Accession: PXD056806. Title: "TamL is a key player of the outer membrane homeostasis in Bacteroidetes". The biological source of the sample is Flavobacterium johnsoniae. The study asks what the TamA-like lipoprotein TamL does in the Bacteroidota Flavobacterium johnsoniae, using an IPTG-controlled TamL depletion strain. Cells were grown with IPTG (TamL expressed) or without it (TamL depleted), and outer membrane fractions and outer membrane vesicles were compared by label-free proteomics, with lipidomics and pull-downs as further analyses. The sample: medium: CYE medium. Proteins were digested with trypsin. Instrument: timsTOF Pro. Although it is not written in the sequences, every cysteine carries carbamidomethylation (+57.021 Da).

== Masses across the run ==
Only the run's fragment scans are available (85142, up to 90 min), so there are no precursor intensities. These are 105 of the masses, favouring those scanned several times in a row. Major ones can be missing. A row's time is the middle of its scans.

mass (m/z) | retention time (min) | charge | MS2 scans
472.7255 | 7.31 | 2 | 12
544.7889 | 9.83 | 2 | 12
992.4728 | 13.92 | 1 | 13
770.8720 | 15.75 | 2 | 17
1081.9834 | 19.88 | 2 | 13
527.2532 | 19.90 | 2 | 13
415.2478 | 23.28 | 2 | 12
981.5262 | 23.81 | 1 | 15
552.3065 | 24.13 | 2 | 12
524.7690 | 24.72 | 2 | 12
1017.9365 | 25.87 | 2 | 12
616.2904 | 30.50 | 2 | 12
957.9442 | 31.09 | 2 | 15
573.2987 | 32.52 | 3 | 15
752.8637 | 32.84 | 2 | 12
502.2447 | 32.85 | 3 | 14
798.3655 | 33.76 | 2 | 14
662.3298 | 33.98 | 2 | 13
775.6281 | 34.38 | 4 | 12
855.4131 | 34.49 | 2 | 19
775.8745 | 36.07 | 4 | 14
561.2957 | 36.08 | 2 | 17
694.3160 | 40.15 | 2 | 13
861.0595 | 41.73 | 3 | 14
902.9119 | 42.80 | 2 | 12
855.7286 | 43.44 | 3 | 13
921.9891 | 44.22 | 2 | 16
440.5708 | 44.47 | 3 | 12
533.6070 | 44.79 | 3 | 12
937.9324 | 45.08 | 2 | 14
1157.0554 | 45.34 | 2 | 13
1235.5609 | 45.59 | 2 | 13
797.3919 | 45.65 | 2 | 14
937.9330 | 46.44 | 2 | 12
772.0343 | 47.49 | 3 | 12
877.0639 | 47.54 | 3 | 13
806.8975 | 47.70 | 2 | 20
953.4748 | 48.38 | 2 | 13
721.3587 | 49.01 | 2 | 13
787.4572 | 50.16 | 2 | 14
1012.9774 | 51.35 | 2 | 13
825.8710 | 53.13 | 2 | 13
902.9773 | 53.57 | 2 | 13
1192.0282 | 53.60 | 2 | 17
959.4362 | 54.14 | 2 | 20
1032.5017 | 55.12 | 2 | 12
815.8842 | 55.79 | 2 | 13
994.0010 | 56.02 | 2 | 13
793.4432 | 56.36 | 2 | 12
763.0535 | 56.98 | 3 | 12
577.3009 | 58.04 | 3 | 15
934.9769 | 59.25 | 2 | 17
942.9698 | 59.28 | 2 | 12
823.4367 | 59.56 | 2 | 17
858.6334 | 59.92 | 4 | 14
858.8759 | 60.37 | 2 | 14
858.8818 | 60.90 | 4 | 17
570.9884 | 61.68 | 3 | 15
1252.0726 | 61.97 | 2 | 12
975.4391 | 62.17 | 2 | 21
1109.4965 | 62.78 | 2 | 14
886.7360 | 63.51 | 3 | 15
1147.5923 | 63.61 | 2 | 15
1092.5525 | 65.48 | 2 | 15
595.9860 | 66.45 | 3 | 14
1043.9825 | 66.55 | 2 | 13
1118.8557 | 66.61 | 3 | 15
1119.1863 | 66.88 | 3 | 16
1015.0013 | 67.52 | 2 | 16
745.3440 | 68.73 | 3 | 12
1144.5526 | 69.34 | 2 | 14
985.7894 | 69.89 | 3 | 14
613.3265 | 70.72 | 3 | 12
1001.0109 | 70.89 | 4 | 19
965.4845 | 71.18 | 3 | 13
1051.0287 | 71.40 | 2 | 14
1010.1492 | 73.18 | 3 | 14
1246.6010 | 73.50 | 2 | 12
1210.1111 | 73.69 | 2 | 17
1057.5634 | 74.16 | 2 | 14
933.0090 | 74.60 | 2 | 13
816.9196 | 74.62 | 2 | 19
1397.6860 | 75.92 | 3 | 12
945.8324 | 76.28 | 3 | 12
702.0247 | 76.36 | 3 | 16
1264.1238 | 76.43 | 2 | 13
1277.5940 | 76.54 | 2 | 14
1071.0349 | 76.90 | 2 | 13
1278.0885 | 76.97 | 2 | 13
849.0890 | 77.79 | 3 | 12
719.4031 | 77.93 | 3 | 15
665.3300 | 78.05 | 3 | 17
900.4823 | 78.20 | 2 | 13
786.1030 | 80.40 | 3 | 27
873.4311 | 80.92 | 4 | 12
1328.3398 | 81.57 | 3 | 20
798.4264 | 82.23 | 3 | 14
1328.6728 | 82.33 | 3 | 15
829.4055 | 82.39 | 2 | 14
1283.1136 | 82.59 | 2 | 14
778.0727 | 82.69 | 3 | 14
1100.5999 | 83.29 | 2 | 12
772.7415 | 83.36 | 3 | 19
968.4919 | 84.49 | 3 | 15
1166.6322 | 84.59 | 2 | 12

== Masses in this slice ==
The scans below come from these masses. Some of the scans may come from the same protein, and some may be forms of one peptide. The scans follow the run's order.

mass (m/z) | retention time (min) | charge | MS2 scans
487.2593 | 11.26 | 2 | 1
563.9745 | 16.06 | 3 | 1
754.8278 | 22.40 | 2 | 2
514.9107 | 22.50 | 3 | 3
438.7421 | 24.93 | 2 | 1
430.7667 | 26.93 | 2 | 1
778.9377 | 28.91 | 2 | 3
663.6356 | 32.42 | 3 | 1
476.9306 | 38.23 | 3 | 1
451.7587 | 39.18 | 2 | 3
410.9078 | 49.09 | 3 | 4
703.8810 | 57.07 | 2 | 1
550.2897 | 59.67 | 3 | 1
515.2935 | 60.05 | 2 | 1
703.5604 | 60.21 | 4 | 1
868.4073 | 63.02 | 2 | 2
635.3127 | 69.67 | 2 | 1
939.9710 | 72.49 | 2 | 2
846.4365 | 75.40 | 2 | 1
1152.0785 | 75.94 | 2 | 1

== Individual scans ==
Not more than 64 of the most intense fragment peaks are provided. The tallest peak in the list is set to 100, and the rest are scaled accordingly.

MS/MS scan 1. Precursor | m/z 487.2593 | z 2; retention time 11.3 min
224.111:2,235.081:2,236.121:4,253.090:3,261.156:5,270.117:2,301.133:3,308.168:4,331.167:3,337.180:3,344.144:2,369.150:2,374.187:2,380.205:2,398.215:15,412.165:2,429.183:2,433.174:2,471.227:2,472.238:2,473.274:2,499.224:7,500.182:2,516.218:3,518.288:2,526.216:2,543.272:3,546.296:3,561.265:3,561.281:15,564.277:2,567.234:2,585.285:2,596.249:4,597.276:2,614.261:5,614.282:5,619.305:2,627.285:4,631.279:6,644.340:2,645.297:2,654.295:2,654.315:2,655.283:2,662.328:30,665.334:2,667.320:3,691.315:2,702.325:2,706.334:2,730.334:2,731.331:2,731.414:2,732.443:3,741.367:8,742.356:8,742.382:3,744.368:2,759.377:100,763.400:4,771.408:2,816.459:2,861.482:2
Call: TLPTYHNK
Confidence in the match: 99%
Other contenders: -
Protein: Polysaccharide biosynthesis protein CapD (Fjoh_0328, A5FN62)
Fragment matches:
m/z 261.156: y2
m/z 380.205: y3-H2O
m/z 398.215: y3
m/z 516.218: internal-TYHN
m/z 543.272: y4-H2O
m/z 561.281: y4
m/z 645.297: y5-NH3
m/z 662.328: y5
m/z 741.367: y6-H2O
m/z 742.356: y6-NH3
m/z 759.377: y6

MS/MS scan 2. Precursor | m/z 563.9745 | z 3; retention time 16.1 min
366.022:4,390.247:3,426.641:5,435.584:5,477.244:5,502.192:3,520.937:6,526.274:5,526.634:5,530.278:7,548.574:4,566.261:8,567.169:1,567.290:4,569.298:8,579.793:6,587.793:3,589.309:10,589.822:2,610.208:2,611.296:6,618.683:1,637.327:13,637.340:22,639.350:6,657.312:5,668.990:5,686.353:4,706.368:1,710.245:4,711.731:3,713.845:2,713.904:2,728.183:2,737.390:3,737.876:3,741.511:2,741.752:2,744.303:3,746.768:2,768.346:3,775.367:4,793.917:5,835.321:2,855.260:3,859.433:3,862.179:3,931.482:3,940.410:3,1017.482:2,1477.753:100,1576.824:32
Call: IVGFVDKNNQNASKR
Confidence in the match: 99%
Other contenders: -
Protein: Polysaccharide biosynthesis protein CapD (Fjoh_0328, A5FN62)
Fragment matches:
m/z 390.247: y3
m/z 530.278: y9^2
m/z 587.793: y10^2
m/z 637.340: y11^2
m/z 686.353: y6-NH3
m/z 931.482: y8
m/z 1477.753: y13
m/z 1576.824: y14

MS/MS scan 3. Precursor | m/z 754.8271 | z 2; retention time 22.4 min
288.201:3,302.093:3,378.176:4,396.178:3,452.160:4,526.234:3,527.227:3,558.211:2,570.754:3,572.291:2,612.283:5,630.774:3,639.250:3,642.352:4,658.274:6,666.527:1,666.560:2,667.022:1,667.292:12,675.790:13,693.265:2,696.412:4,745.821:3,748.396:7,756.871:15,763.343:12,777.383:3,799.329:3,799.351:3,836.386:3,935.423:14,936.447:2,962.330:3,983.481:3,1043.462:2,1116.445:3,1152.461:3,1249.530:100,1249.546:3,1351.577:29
Call: ASTPGCTAEACDLR
Confidence in the match: 90%
Other contenders: -
Protein: thioredoxin-dependent peroxiredoxin (SAMN05444388_105186, A0A1M7BMG6)
Fragment matches:
m/z 288.201: y2
m/z 667.292: y12-NH3^2
m/z 675.790: y12^2
m/z 745.821: parent-H2O^2
m/z 763.343: y6
m/z 935.423: y8
m/z 1152.461: y10
m/z 1249.530: y11

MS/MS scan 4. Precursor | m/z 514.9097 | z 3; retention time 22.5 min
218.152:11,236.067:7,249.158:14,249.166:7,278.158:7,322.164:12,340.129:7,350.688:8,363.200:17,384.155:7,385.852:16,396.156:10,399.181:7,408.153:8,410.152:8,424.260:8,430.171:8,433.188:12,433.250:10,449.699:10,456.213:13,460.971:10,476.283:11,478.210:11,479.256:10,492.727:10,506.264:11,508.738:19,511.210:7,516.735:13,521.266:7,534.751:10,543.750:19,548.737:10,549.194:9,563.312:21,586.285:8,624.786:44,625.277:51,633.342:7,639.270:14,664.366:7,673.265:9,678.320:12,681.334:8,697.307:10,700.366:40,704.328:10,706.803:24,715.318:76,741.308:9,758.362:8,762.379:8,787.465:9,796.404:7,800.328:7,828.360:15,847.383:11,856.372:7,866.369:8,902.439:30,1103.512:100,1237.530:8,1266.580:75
Call: LYYSNSDHSISTR
Confidence in the match: 99%
Other contenders: -
Protein: Cyclic nucleotide-binding protein (Fjoh_3217, A5FEX7)
Fragment matches:
m/z 249.158: a2
m/z 350.688: y6^2
m/z 363.200: y3
m/z 476.283: y4
m/z 508.738: y9^2
m/z 543.750: y10-NH3^2
m/z 563.312: y5
m/z 624.786: y11-H2O^2
m/z 625.277: b11-H2O^2
m/z 700.366: y6
m/z 706.803: y12-NH3^2
m/z 715.318: y12^2
m/z 902.439: y8
m/z 1103.512: y10
m/z 1266.580: y11

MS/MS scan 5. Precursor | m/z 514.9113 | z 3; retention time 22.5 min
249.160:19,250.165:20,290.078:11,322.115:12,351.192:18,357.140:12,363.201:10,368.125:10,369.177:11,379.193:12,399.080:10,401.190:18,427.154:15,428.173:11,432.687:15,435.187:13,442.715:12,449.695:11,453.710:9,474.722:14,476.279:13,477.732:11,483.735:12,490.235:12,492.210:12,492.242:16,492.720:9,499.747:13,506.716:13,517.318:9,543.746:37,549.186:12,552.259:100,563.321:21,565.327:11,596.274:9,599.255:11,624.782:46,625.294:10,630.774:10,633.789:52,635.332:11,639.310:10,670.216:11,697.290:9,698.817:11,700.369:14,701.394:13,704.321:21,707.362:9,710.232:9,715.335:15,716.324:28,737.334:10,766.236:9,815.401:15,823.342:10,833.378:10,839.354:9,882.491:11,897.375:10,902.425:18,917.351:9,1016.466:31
The same precursor as scan 4 and at about the same time. Shared peaks include scan 4's y3, y4, y5, y6 and y8.
Call: LYYSNSDHSISTR
Confidence in the match: 99%
Other contenders: -
Protein: Cyclic nucleotide-binding protein (Fjoh_3217, A5FEX7)
Fragment matches:
m/z 249.160: a2
m/z 363.201: y3
m/z 427.154: internal-SDHS
m/z 442.715: y8-H2O^2
m/z 476.279: y4
m/z 543.746: y10-NH3^2
m/z 552.259: y10^2
m/z 563.321: y5
m/z 624.782: y11-H2O^2
m/z 633.789: y11^2
m/z 700.369: y6
m/z 815.401: y7
m/z 902.425: y8
m/z 1016.466: y9

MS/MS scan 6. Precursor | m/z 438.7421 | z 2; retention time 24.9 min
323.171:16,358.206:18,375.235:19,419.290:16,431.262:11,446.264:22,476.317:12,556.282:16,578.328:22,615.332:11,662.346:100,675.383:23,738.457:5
Call: TITDAISR
Confidence in the match: 99%
Other contenders: -
Protein: Copper-exporting ATPase (Fjoh_2536, A5FGV9)
Fragment matches:
m/z 358.206: y3-NH3
m/z 375.235: y3
m/z 446.264: y4
m/z 615.332: b6
m/z 662.346: y6

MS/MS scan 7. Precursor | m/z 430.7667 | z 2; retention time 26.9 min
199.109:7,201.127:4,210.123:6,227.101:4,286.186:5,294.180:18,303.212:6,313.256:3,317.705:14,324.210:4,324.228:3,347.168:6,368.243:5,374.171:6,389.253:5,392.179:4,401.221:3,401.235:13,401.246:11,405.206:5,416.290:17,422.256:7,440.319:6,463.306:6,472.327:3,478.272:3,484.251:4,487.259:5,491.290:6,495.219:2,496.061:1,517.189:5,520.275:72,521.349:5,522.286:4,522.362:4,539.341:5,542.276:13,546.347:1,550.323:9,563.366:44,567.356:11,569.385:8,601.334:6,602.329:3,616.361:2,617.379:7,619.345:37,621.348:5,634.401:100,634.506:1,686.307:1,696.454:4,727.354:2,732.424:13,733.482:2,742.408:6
Call: KIVPEFK
Confidence in the match: 95%
Other contenders: -
Protein: Polysaccharide biosynthesis protein CapD (Fjoh_0328, A5FN62)
Fragment matches:
m/z 294.180: y2
m/z 313.256: a3
m/z 324.228: b3-NH3
m/z 374.171: internal-PEF
m/z 405.206: y3-H2O
m/z 422.256: parent-NH3^2
m/z 520.275: y4
m/z 550.323: b5-NH3
m/z 567.356: b5
m/z 601.334: y5-H2O
m/z 602.329: y5-NH3
m/z 619.345: y5
m/z 732.424: y6

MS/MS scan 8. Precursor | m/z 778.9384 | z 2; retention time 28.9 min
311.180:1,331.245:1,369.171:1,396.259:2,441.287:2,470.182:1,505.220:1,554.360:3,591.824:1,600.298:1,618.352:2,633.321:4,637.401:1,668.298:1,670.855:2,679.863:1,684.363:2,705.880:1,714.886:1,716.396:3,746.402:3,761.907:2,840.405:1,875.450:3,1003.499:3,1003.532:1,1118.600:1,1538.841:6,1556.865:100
Call: KAQILQEIKDNEK
Confidence in the match: 99%
Other contenders: -
Protein: Septal ring factor EnvC, activator of murein hydrolases AmiA and AmiB (SAMN05444388_101879, A0A1M5HIX9)
Fragment matches:
m/z 441.287: b4
m/z 505.220: y4
m/z 554.360: b5
m/z 633.321: y5
m/z 670.855: y11-NH3^2
m/z 705.880: b12^2
m/z 714.886: y12^2
m/z 746.402: y6
m/z 875.450: y7
m/z 1003.499: y8
m/z 1556.865: parent

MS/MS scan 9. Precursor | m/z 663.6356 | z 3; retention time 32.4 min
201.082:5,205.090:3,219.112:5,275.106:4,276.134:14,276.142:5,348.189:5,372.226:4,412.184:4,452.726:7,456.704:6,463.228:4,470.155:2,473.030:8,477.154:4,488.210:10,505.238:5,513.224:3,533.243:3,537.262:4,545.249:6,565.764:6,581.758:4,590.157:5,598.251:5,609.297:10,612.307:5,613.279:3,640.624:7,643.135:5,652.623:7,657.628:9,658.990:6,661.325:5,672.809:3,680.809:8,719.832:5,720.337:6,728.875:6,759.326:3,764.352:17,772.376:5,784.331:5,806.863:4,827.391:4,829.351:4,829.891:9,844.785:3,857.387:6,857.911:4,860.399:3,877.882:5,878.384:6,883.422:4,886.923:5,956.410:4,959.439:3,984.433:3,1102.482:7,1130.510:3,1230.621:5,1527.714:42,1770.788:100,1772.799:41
Call: AFGGEAPEKQDSYFNNSK
Confidence in the match: 99%
Other contenders: -
Protein: Candidate esterase Carbohydrate esterase family 4 (Fjoh_3917, A5FCZ8)
Fragment matches:
m/z 219.112: b2
m/z 276.134: b3
m/z 348.189: y3
m/z 505.238: a6
m/z 533.243: b6
m/z 565.764: b11^2
m/z 609.297: y5
m/z 657.628: parent-H2O^3
m/z 719.832: y12-H2O^2
m/z 720.337: y12-NH3^2
m/z 759.326: b8
m/z 764.352: b14^2
m/z 772.376: y6
m/z 857.387: y15^2
m/z 878.384: b16^2
m/z 956.410: y8-H2O
m/z 959.439: y17^2
m/z 1102.482: y9
m/z 1130.510: b11
m/z 1527.714: y13
m/z 1770.788: y16

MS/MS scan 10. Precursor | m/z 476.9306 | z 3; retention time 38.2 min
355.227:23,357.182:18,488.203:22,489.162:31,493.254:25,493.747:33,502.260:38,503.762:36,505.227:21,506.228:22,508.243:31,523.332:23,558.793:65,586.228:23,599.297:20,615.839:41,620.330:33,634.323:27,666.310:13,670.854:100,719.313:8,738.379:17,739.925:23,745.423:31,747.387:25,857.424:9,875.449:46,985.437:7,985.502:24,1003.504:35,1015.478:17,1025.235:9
Against scan 8, the neutral mass is about 128.09 Da lighter. Recurring here: that scan's y4, y7 and y8.
Call: AQILQEIKDNEK
Confidence in the match: 90%
Other contenders: -
Protein: Septal ring factor EnvC, activator of murein hydrolases AmiA and AmiB (SAMN05444388_101879, A0A1M5HIX9)
Fragment matches:
m/z 488.203: y4-NH3
m/z 493.254: y8-H2O^2
m/z 493.747: y8-NH3^2
m/z 502.260: y8^2
m/z 505.227: y4
m/z 558.793: y9^2
m/z 670.854: y11-NH3^2
m/z 857.424: y7-H2O
m/z 875.449: y7
m/z 985.502: y8-H2O
m/z 1003.504: y8

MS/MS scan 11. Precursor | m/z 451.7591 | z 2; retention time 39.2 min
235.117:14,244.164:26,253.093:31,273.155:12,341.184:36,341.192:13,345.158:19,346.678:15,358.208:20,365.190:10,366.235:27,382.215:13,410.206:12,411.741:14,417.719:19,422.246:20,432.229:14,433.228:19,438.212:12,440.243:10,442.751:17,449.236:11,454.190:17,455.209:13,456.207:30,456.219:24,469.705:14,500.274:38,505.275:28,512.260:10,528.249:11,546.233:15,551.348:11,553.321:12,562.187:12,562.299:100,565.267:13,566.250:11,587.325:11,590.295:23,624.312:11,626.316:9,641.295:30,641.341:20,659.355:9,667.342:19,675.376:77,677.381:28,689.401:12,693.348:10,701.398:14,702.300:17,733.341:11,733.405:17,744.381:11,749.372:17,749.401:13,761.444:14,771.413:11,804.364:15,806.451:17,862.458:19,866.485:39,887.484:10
Call: QVLGFNPK
Confidence in the match: 99%
Other contenders: -
Protein: Polysaccharide biosynthesis protein CapD (Fjoh_0328, A5FN62)
Fragment matches:
m/z 244.164: y2
m/z 341.184: y3-NH3
m/z 358.208: y3
m/z 442.751: parent-H2O^2
m/z 505.275: y4
m/z 562.299: y5
m/z 641.341: b6-H2O
m/z 659.355: b6
m/z 675.376: y6

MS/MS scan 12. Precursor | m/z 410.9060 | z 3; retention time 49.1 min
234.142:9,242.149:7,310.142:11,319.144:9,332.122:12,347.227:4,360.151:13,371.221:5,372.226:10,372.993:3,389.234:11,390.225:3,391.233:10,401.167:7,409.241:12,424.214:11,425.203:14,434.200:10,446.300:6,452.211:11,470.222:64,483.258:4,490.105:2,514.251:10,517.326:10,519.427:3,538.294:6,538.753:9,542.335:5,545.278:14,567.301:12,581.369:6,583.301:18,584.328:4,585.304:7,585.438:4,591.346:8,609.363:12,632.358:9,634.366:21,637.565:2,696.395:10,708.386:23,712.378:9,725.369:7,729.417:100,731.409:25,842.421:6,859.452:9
Call: LAGFIPDKEIK
Confidence in the match: 98%
Other contenders: -
Protein: Polysaccharide biosynthesis protein CapD (Fjoh_0328, A5FN62)
Fragment matches:
m/z 242.149: b3
m/z 371.221: y3-H2O
m/z 389.234: y3
m/z 470.222: internal-PDKE
m/z 517.326: y4
m/z 632.358: y5
m/z 712.378: y6-NH3
m/z 729.417: y6

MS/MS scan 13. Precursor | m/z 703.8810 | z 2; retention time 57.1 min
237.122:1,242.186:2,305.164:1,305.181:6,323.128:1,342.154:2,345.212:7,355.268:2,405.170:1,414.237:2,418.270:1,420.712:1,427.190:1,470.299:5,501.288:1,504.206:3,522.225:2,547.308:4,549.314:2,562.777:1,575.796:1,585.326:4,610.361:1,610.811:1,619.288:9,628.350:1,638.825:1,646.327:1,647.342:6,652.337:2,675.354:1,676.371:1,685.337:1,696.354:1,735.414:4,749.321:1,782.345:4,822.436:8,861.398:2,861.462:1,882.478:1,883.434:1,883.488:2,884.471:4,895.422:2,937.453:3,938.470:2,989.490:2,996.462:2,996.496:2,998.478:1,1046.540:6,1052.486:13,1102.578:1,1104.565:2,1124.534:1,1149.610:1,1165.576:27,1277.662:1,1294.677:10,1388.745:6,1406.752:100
Call: IKIDDFQEITGK
Confidence in the match: 99%
Other contenders: -
Protein: Copper-exporting ATPase (Fjoh_2536, A5FGV9)
Fragment matches:
m/z 242.186: b2
m/z 305.181: y3
m/z 355.268: b3
m/z 418.270: y4
m/z 470.299: b4
m/z 547.308: y5
m/z 585.326: b5
m/z 638.825: y11-NH3^2
m/z 647.342: y11^2
m/z 822.436: y7
m/z 937.453: y8
m/z 989.490: b8
m/z 1052.486: y9
m/z 1102.578: b9
m/z 1165.576: y10
m/z 1406.752: parent

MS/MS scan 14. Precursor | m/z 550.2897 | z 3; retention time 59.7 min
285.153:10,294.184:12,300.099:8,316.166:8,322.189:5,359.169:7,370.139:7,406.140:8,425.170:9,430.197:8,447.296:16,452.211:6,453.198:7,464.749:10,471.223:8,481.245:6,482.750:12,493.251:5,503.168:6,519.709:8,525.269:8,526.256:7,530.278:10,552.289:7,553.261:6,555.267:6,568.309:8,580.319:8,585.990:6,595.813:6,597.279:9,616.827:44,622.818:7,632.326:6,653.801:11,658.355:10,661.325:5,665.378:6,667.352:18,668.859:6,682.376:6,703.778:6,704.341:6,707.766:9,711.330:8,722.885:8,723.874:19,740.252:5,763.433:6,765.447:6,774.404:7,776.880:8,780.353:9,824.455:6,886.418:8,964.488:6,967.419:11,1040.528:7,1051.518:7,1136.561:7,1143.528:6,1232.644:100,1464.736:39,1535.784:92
Call: IAMTPEDKVLAADFK
Confidence in the match: 99%
Other contenders: -
Protein: Septal ring factor EnvC, activator of murein hydrolases AmiA and AmiB (SAMN05444388_101879, A0A1M5HIX9)
Fragment matches:
m/z 294.184: y2
m/z 316.166: b3
m/z 493.251: b9^2
m/z 568.309: y10^2
m/z 616.827: y11^2
m/z 658.355: y12-H2O^2
m/z 667.352: y12^2
m/z 682.376: internal-PEDKVL
m/z 723.874: y13-H2O^2
m/z 763.433: y7
m/z 886.418: b8
m/z 1232.644: y11
m/z 1464.736: y13
m/z 1535.784: y14

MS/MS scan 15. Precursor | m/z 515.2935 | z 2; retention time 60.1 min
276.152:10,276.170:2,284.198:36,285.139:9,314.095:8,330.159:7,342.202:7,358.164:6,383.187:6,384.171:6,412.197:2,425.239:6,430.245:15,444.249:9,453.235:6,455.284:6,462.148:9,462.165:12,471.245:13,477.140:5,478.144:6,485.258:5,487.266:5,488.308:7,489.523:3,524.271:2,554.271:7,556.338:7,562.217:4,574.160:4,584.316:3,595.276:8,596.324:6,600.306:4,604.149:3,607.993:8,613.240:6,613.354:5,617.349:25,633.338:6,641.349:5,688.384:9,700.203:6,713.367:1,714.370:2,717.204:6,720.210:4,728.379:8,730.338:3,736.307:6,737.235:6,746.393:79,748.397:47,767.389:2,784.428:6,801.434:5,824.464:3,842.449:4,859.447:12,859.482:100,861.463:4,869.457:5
Call: GIIEEVIEK
Confidence in the match: 99%
Other contenders: -
Protein: thioredoxin-dependent peroxiredoxin (SAMN05444388_105186, A0A1M7BMG6)
Fragment matches:
m/z 276.152: y2
m/z 284.198: b3
m/z 342.202: internal-EVI
m/z 430.245: y7^2
m/z 471.245: internal-IEEV
m/z 485.258: internal-IIEE
m/z 488.308: y4
m/z 524.271: b5-H2O
m/z 613.354: a6
m/z 617.349: y5
m/z 641.349: b6
m/z 728.379: y6-H2O
m/z 746.393: y6
m/z 842.449: y7-NH3
m/z 859.482: y7

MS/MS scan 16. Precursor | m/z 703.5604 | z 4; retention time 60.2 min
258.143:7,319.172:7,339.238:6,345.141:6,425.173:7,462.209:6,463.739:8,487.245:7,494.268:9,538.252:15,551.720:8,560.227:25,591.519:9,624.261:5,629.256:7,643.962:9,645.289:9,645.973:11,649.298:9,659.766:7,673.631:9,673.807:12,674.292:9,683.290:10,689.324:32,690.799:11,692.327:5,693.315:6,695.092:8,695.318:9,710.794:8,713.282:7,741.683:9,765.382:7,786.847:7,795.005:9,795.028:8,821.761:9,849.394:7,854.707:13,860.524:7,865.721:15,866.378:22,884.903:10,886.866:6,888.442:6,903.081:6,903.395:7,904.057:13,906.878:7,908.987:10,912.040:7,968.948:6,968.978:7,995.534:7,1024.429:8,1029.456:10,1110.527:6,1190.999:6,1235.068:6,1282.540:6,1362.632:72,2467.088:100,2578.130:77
Call: SEQSCFHCGLEIPKDEEINFDEK
Confidence in the match: 90%
Other contenders: -
Protein: Copper-exporting ATPase (Fjoh_2536, A5FGV9)
Fragment matches:
m/z 258.143: y2-H2O
m/z 339.238: internal-IPK
m/z 345.141: b3
m/z 538.252: y4
m/z 645.973: y16^3
m/z 673.807: y11-NH3^2
m/z 765.382: y6
m/z 865.721: y21^3
m/z 888.442: y15^2
m/z 1110.527: y18^2
m/z 2467.088: y20
m/z 2578.130: y21-NH3

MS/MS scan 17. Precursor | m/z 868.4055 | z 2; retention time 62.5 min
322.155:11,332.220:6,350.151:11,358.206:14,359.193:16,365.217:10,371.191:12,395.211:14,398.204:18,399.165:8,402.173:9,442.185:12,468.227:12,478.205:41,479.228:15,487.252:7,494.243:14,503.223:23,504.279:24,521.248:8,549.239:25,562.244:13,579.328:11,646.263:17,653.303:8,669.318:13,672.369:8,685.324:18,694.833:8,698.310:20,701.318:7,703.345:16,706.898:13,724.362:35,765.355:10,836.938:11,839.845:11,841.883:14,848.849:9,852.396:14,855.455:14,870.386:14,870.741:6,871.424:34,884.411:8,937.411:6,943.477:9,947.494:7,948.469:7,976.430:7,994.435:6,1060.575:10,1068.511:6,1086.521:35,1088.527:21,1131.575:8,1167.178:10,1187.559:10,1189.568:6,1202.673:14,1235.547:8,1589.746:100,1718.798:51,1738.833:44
Call: no peptide assigned

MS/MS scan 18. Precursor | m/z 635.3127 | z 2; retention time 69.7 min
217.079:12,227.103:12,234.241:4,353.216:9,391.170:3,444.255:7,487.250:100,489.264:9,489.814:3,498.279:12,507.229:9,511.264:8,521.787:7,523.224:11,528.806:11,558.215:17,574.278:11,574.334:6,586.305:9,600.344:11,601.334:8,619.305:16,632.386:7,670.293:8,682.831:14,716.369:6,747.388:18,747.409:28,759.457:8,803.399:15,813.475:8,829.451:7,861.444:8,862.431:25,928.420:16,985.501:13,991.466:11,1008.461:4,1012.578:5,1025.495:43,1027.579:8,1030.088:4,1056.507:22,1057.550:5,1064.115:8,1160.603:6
Call: MLYDFLPENK
Confidence in the match: 99%
Other contenders: -
Protein: Copper-exporting ATPase (Fjoh_2536, A5FGV9)
Fragment matches:
m/z 227.103: internal-PE
m/z 487.250: y4
m/z 523.224: b4
m/z 600.344: y5
m/z 670.293: b5
m/z 747.409: y6
m/z 862.431: y7
m/z 991.466: b8-H2O
m/z 1008.461: y8-NH3
m/z 1025.495: y8

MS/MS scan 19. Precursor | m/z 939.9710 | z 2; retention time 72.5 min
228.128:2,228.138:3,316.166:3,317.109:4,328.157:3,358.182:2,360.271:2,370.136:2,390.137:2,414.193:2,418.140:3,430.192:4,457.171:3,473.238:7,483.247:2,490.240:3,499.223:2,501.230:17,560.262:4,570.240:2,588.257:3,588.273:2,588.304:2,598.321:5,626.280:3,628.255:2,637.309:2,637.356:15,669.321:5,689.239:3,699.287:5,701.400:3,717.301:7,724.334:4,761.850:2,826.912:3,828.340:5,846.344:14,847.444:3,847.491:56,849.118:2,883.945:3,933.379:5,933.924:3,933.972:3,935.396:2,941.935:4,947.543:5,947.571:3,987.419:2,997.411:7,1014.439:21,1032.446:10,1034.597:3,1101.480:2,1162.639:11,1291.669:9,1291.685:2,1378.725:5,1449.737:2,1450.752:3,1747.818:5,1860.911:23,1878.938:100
Call: INSDASEESVPIYDVLK
Confidence in the match: 99%
Other contenders: -
Protein: Copper-exporting ATPase (Fjoh_2536, A5FGV9)
Fragment matches:
m/z 228.138: b2
m/z 317.109: internal-NSD
m/z 430.192: b4
m/z 473.238: a5
m/z 501.230: b5
m/z 588.257: b6
m/z 588.304: internal-PIYDV
m/z 637.356: y5
m/z 699.287: b7-H2O
m/z 717.301: b7
m/z 828.340: b8-H2O
m/z 846.344: b8
m/z 847.491: y7
m/z 933.379: b9
m/z 1014.439: b10-H2O
m/z 1032.446: b10
m/z 1162.639: y10
m/z 1291.685: y11
m/z 1378.725: y12
m/z 1449.737: y13
m/z 1450.752: y13 iso1
m/z 1747.818: y16-H2O
m/z 1878.938: parent

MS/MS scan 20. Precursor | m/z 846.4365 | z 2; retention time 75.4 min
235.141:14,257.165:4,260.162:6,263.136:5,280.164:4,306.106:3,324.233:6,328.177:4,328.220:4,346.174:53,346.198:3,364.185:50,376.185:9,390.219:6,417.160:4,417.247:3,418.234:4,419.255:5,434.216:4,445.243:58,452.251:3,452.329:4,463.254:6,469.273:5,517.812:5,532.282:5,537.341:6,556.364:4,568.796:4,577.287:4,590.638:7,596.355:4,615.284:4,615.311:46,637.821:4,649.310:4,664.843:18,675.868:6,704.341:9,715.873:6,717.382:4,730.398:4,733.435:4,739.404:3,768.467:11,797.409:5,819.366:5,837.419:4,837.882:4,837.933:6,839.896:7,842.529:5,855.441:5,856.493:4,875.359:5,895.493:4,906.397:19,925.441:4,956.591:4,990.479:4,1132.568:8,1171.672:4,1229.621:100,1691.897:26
Call: VYTVPLISDWENQK
Confidence in the match: 99%
Other contenders: -
Protein: Polysaccharide biosynthesis protein CapD (Fjoh_0328, A5FN62)
Fragment matches:
m/z 235.141: a2
m/z 263.136: b2
m/z 346.174: b3-H2O
m/z 364.185: b3
m/z 445.243: b4-H2O
m/z 463.254: b4
m/z 615.311: y10^2
m/z 664.843: y11^2
m/z 704.341: y5
m/z 768.467: b7-H2O
m/z 819.366: y6
m/z 837.419: parent-H2O^2
m/z 837.933: parent-NH3^2
m/z 906.397: y7
m/z 1132.568: y9
m/z 1229.621: y10

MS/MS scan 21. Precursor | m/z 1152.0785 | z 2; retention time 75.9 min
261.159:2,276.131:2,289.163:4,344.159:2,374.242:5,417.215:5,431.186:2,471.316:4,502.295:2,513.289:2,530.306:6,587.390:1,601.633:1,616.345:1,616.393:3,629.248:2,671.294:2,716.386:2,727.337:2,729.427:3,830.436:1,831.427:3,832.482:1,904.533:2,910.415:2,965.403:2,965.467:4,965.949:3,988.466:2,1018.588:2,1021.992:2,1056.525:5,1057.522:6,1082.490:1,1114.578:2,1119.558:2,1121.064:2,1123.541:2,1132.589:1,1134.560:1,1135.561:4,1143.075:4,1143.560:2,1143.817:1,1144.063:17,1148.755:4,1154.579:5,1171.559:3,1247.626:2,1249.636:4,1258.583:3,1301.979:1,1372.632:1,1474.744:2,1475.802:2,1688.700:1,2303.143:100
Call: FLILQNTTNSDPENWLQNR
Confidence in the match: 99%
Other contenders: -
Protein: Septal ring factor EnvC, activator of murein hydrolases AmiA and AmiB (SAMN05444388_101879, A0A1M5HIX9)
Fragment matches:
m/z 261.159: b2
m/z 289.163: y2
m/z 344.159: internal-QNT
m/z 374.242: b3
m/z 417.215: y3
m/z 431.186: internal-NTTN
m/z 530.306: y4
m/z 716.386: y5
m/z 729.427: b6
m/z 830.436: y6
m/z 965.467: y16^2
m/z 1021.992: y17^2
m/z 1056.525: y8
m/z 1057.522: y8 iso1
m/z 1114.578: b10-H2O
m/z 1132.589: b10
m/z 1143.075: parent-H2O^2
m/z 1143.560: parent-NH3^2
m/z 1171.559: y9
m/z 1247.626: b11
m/z 1258.583: y10
m/z 1372.632: y11
m/z 2303.143: parent

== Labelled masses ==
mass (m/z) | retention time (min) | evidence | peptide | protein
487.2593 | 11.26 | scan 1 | TLPTYHNK | Polysaccharide biosynthesis protein CapD (A5FN62)
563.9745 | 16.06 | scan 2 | IVGFVDKNNQNASKR | Polysaccharide biosynthesis protein CapD (A5FN62)
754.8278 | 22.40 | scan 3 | ASTPGCTAEACDLR | thioredoxin-dependent peroxiredoxin (A0A1M7BMG6)
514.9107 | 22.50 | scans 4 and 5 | LYYSNSDHSISTR | Cyclic nucleotide-binding protein (A5FEX7)
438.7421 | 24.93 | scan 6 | TITDAISR | Copper-exporting ATPase (A5FGV9)
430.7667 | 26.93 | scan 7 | KIVPEFK | Polysaccharide biosynthesis protein CapD (A5FN62)
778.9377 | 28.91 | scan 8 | KAQILQEIKDNEK | Septal ring factor EnvC, activator of murein hydrolases AmiA and AmiB (A0A1M5HIX9)
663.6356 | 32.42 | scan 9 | AFGGEAPEKQDSYFNNSK | Candidate esterase Carbohydrate esterase family 4 (A5FCZ8)
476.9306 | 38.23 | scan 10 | AQILQEIKDNEK | Septal ring factor EnvC, activator of murein hydrolases AmiA and AmiB (A0A1M5HIX9)
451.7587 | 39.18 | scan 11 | QVLGFNPK | Polysaccharide biosynthesis protein CapD (A5FN62)
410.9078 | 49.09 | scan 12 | LAGFIPDKEIK | Polysaccharide biosynthesis protein CapD (A5FN62)
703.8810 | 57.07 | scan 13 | IKIDDFQEITGK | Copper-exporting ATPase (A5FGV9)
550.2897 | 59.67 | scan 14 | IAMTPEDKVLAADFK | Septal ring factor EnvC, activator of murein hydrolases AmiA and AmiB (A0A1M5HIX9)
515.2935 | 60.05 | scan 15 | GIIEEVIEK | thioredoxin-dependent peroxiredoxin (A0A1M7BMG6)
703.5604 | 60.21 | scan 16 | SEQSCFHCGLEIPKDEEINFDEK | Copper-exporting ATPase (A5FGV9)
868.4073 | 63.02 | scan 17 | unassigned | -
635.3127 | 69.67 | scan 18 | MLYDFLPENK | Copper-exporting ATPase (A5FGV9)
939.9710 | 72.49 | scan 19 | INSDASEESVPIYDVLK | Copper-exporting ATPase (A5FGV9)
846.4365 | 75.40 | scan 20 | VYTVPLISDWENQK | Polysaccharide biosynthesis protein CapD (A5FN62)
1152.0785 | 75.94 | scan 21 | FLILQNTTNSDPENWLQNR | Septal ring factor EnvC, activator of murein hydrolases AmiA and AmiB (A0A1M5HIX9)

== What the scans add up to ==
- Scans 1, 2, 7, 11, 12 and 20: 6 peptides of Polysaccharide biosynthesis protein CapD (Fjoh_0328, A5FN62). These scans cover residues 158-172, 223-236, 288-295, 517-527, 550-557 and 596-602 of its 613 residues.
- Scans 3 and 15: 2 peptides of thioredoxin-dependent peroxiredoxin (SAMN05444388_105186, A0A1M7BMG6). These scans cover residues 41-54 and 130-138 of its 150 residues.
- Scans 6, 13, 16, 18 and 19: 5 peptides of Copper-exporting ATPase (Fjoh_2536, A5FGV9). These scans cover residues 2-24, 308-324, 412-419, 542-551 and 553-564 of its 795 residues.
- Scans 8, 10, 14 and 21: 4 peptides of Septal ring factor EnvC, activator of murein hydrolases AmiA and AmiB (SAMN05444388_101879, A0A1M5HIX9). These scans cover residues 31-43, 270-284 and 399-417 of its 417 residues.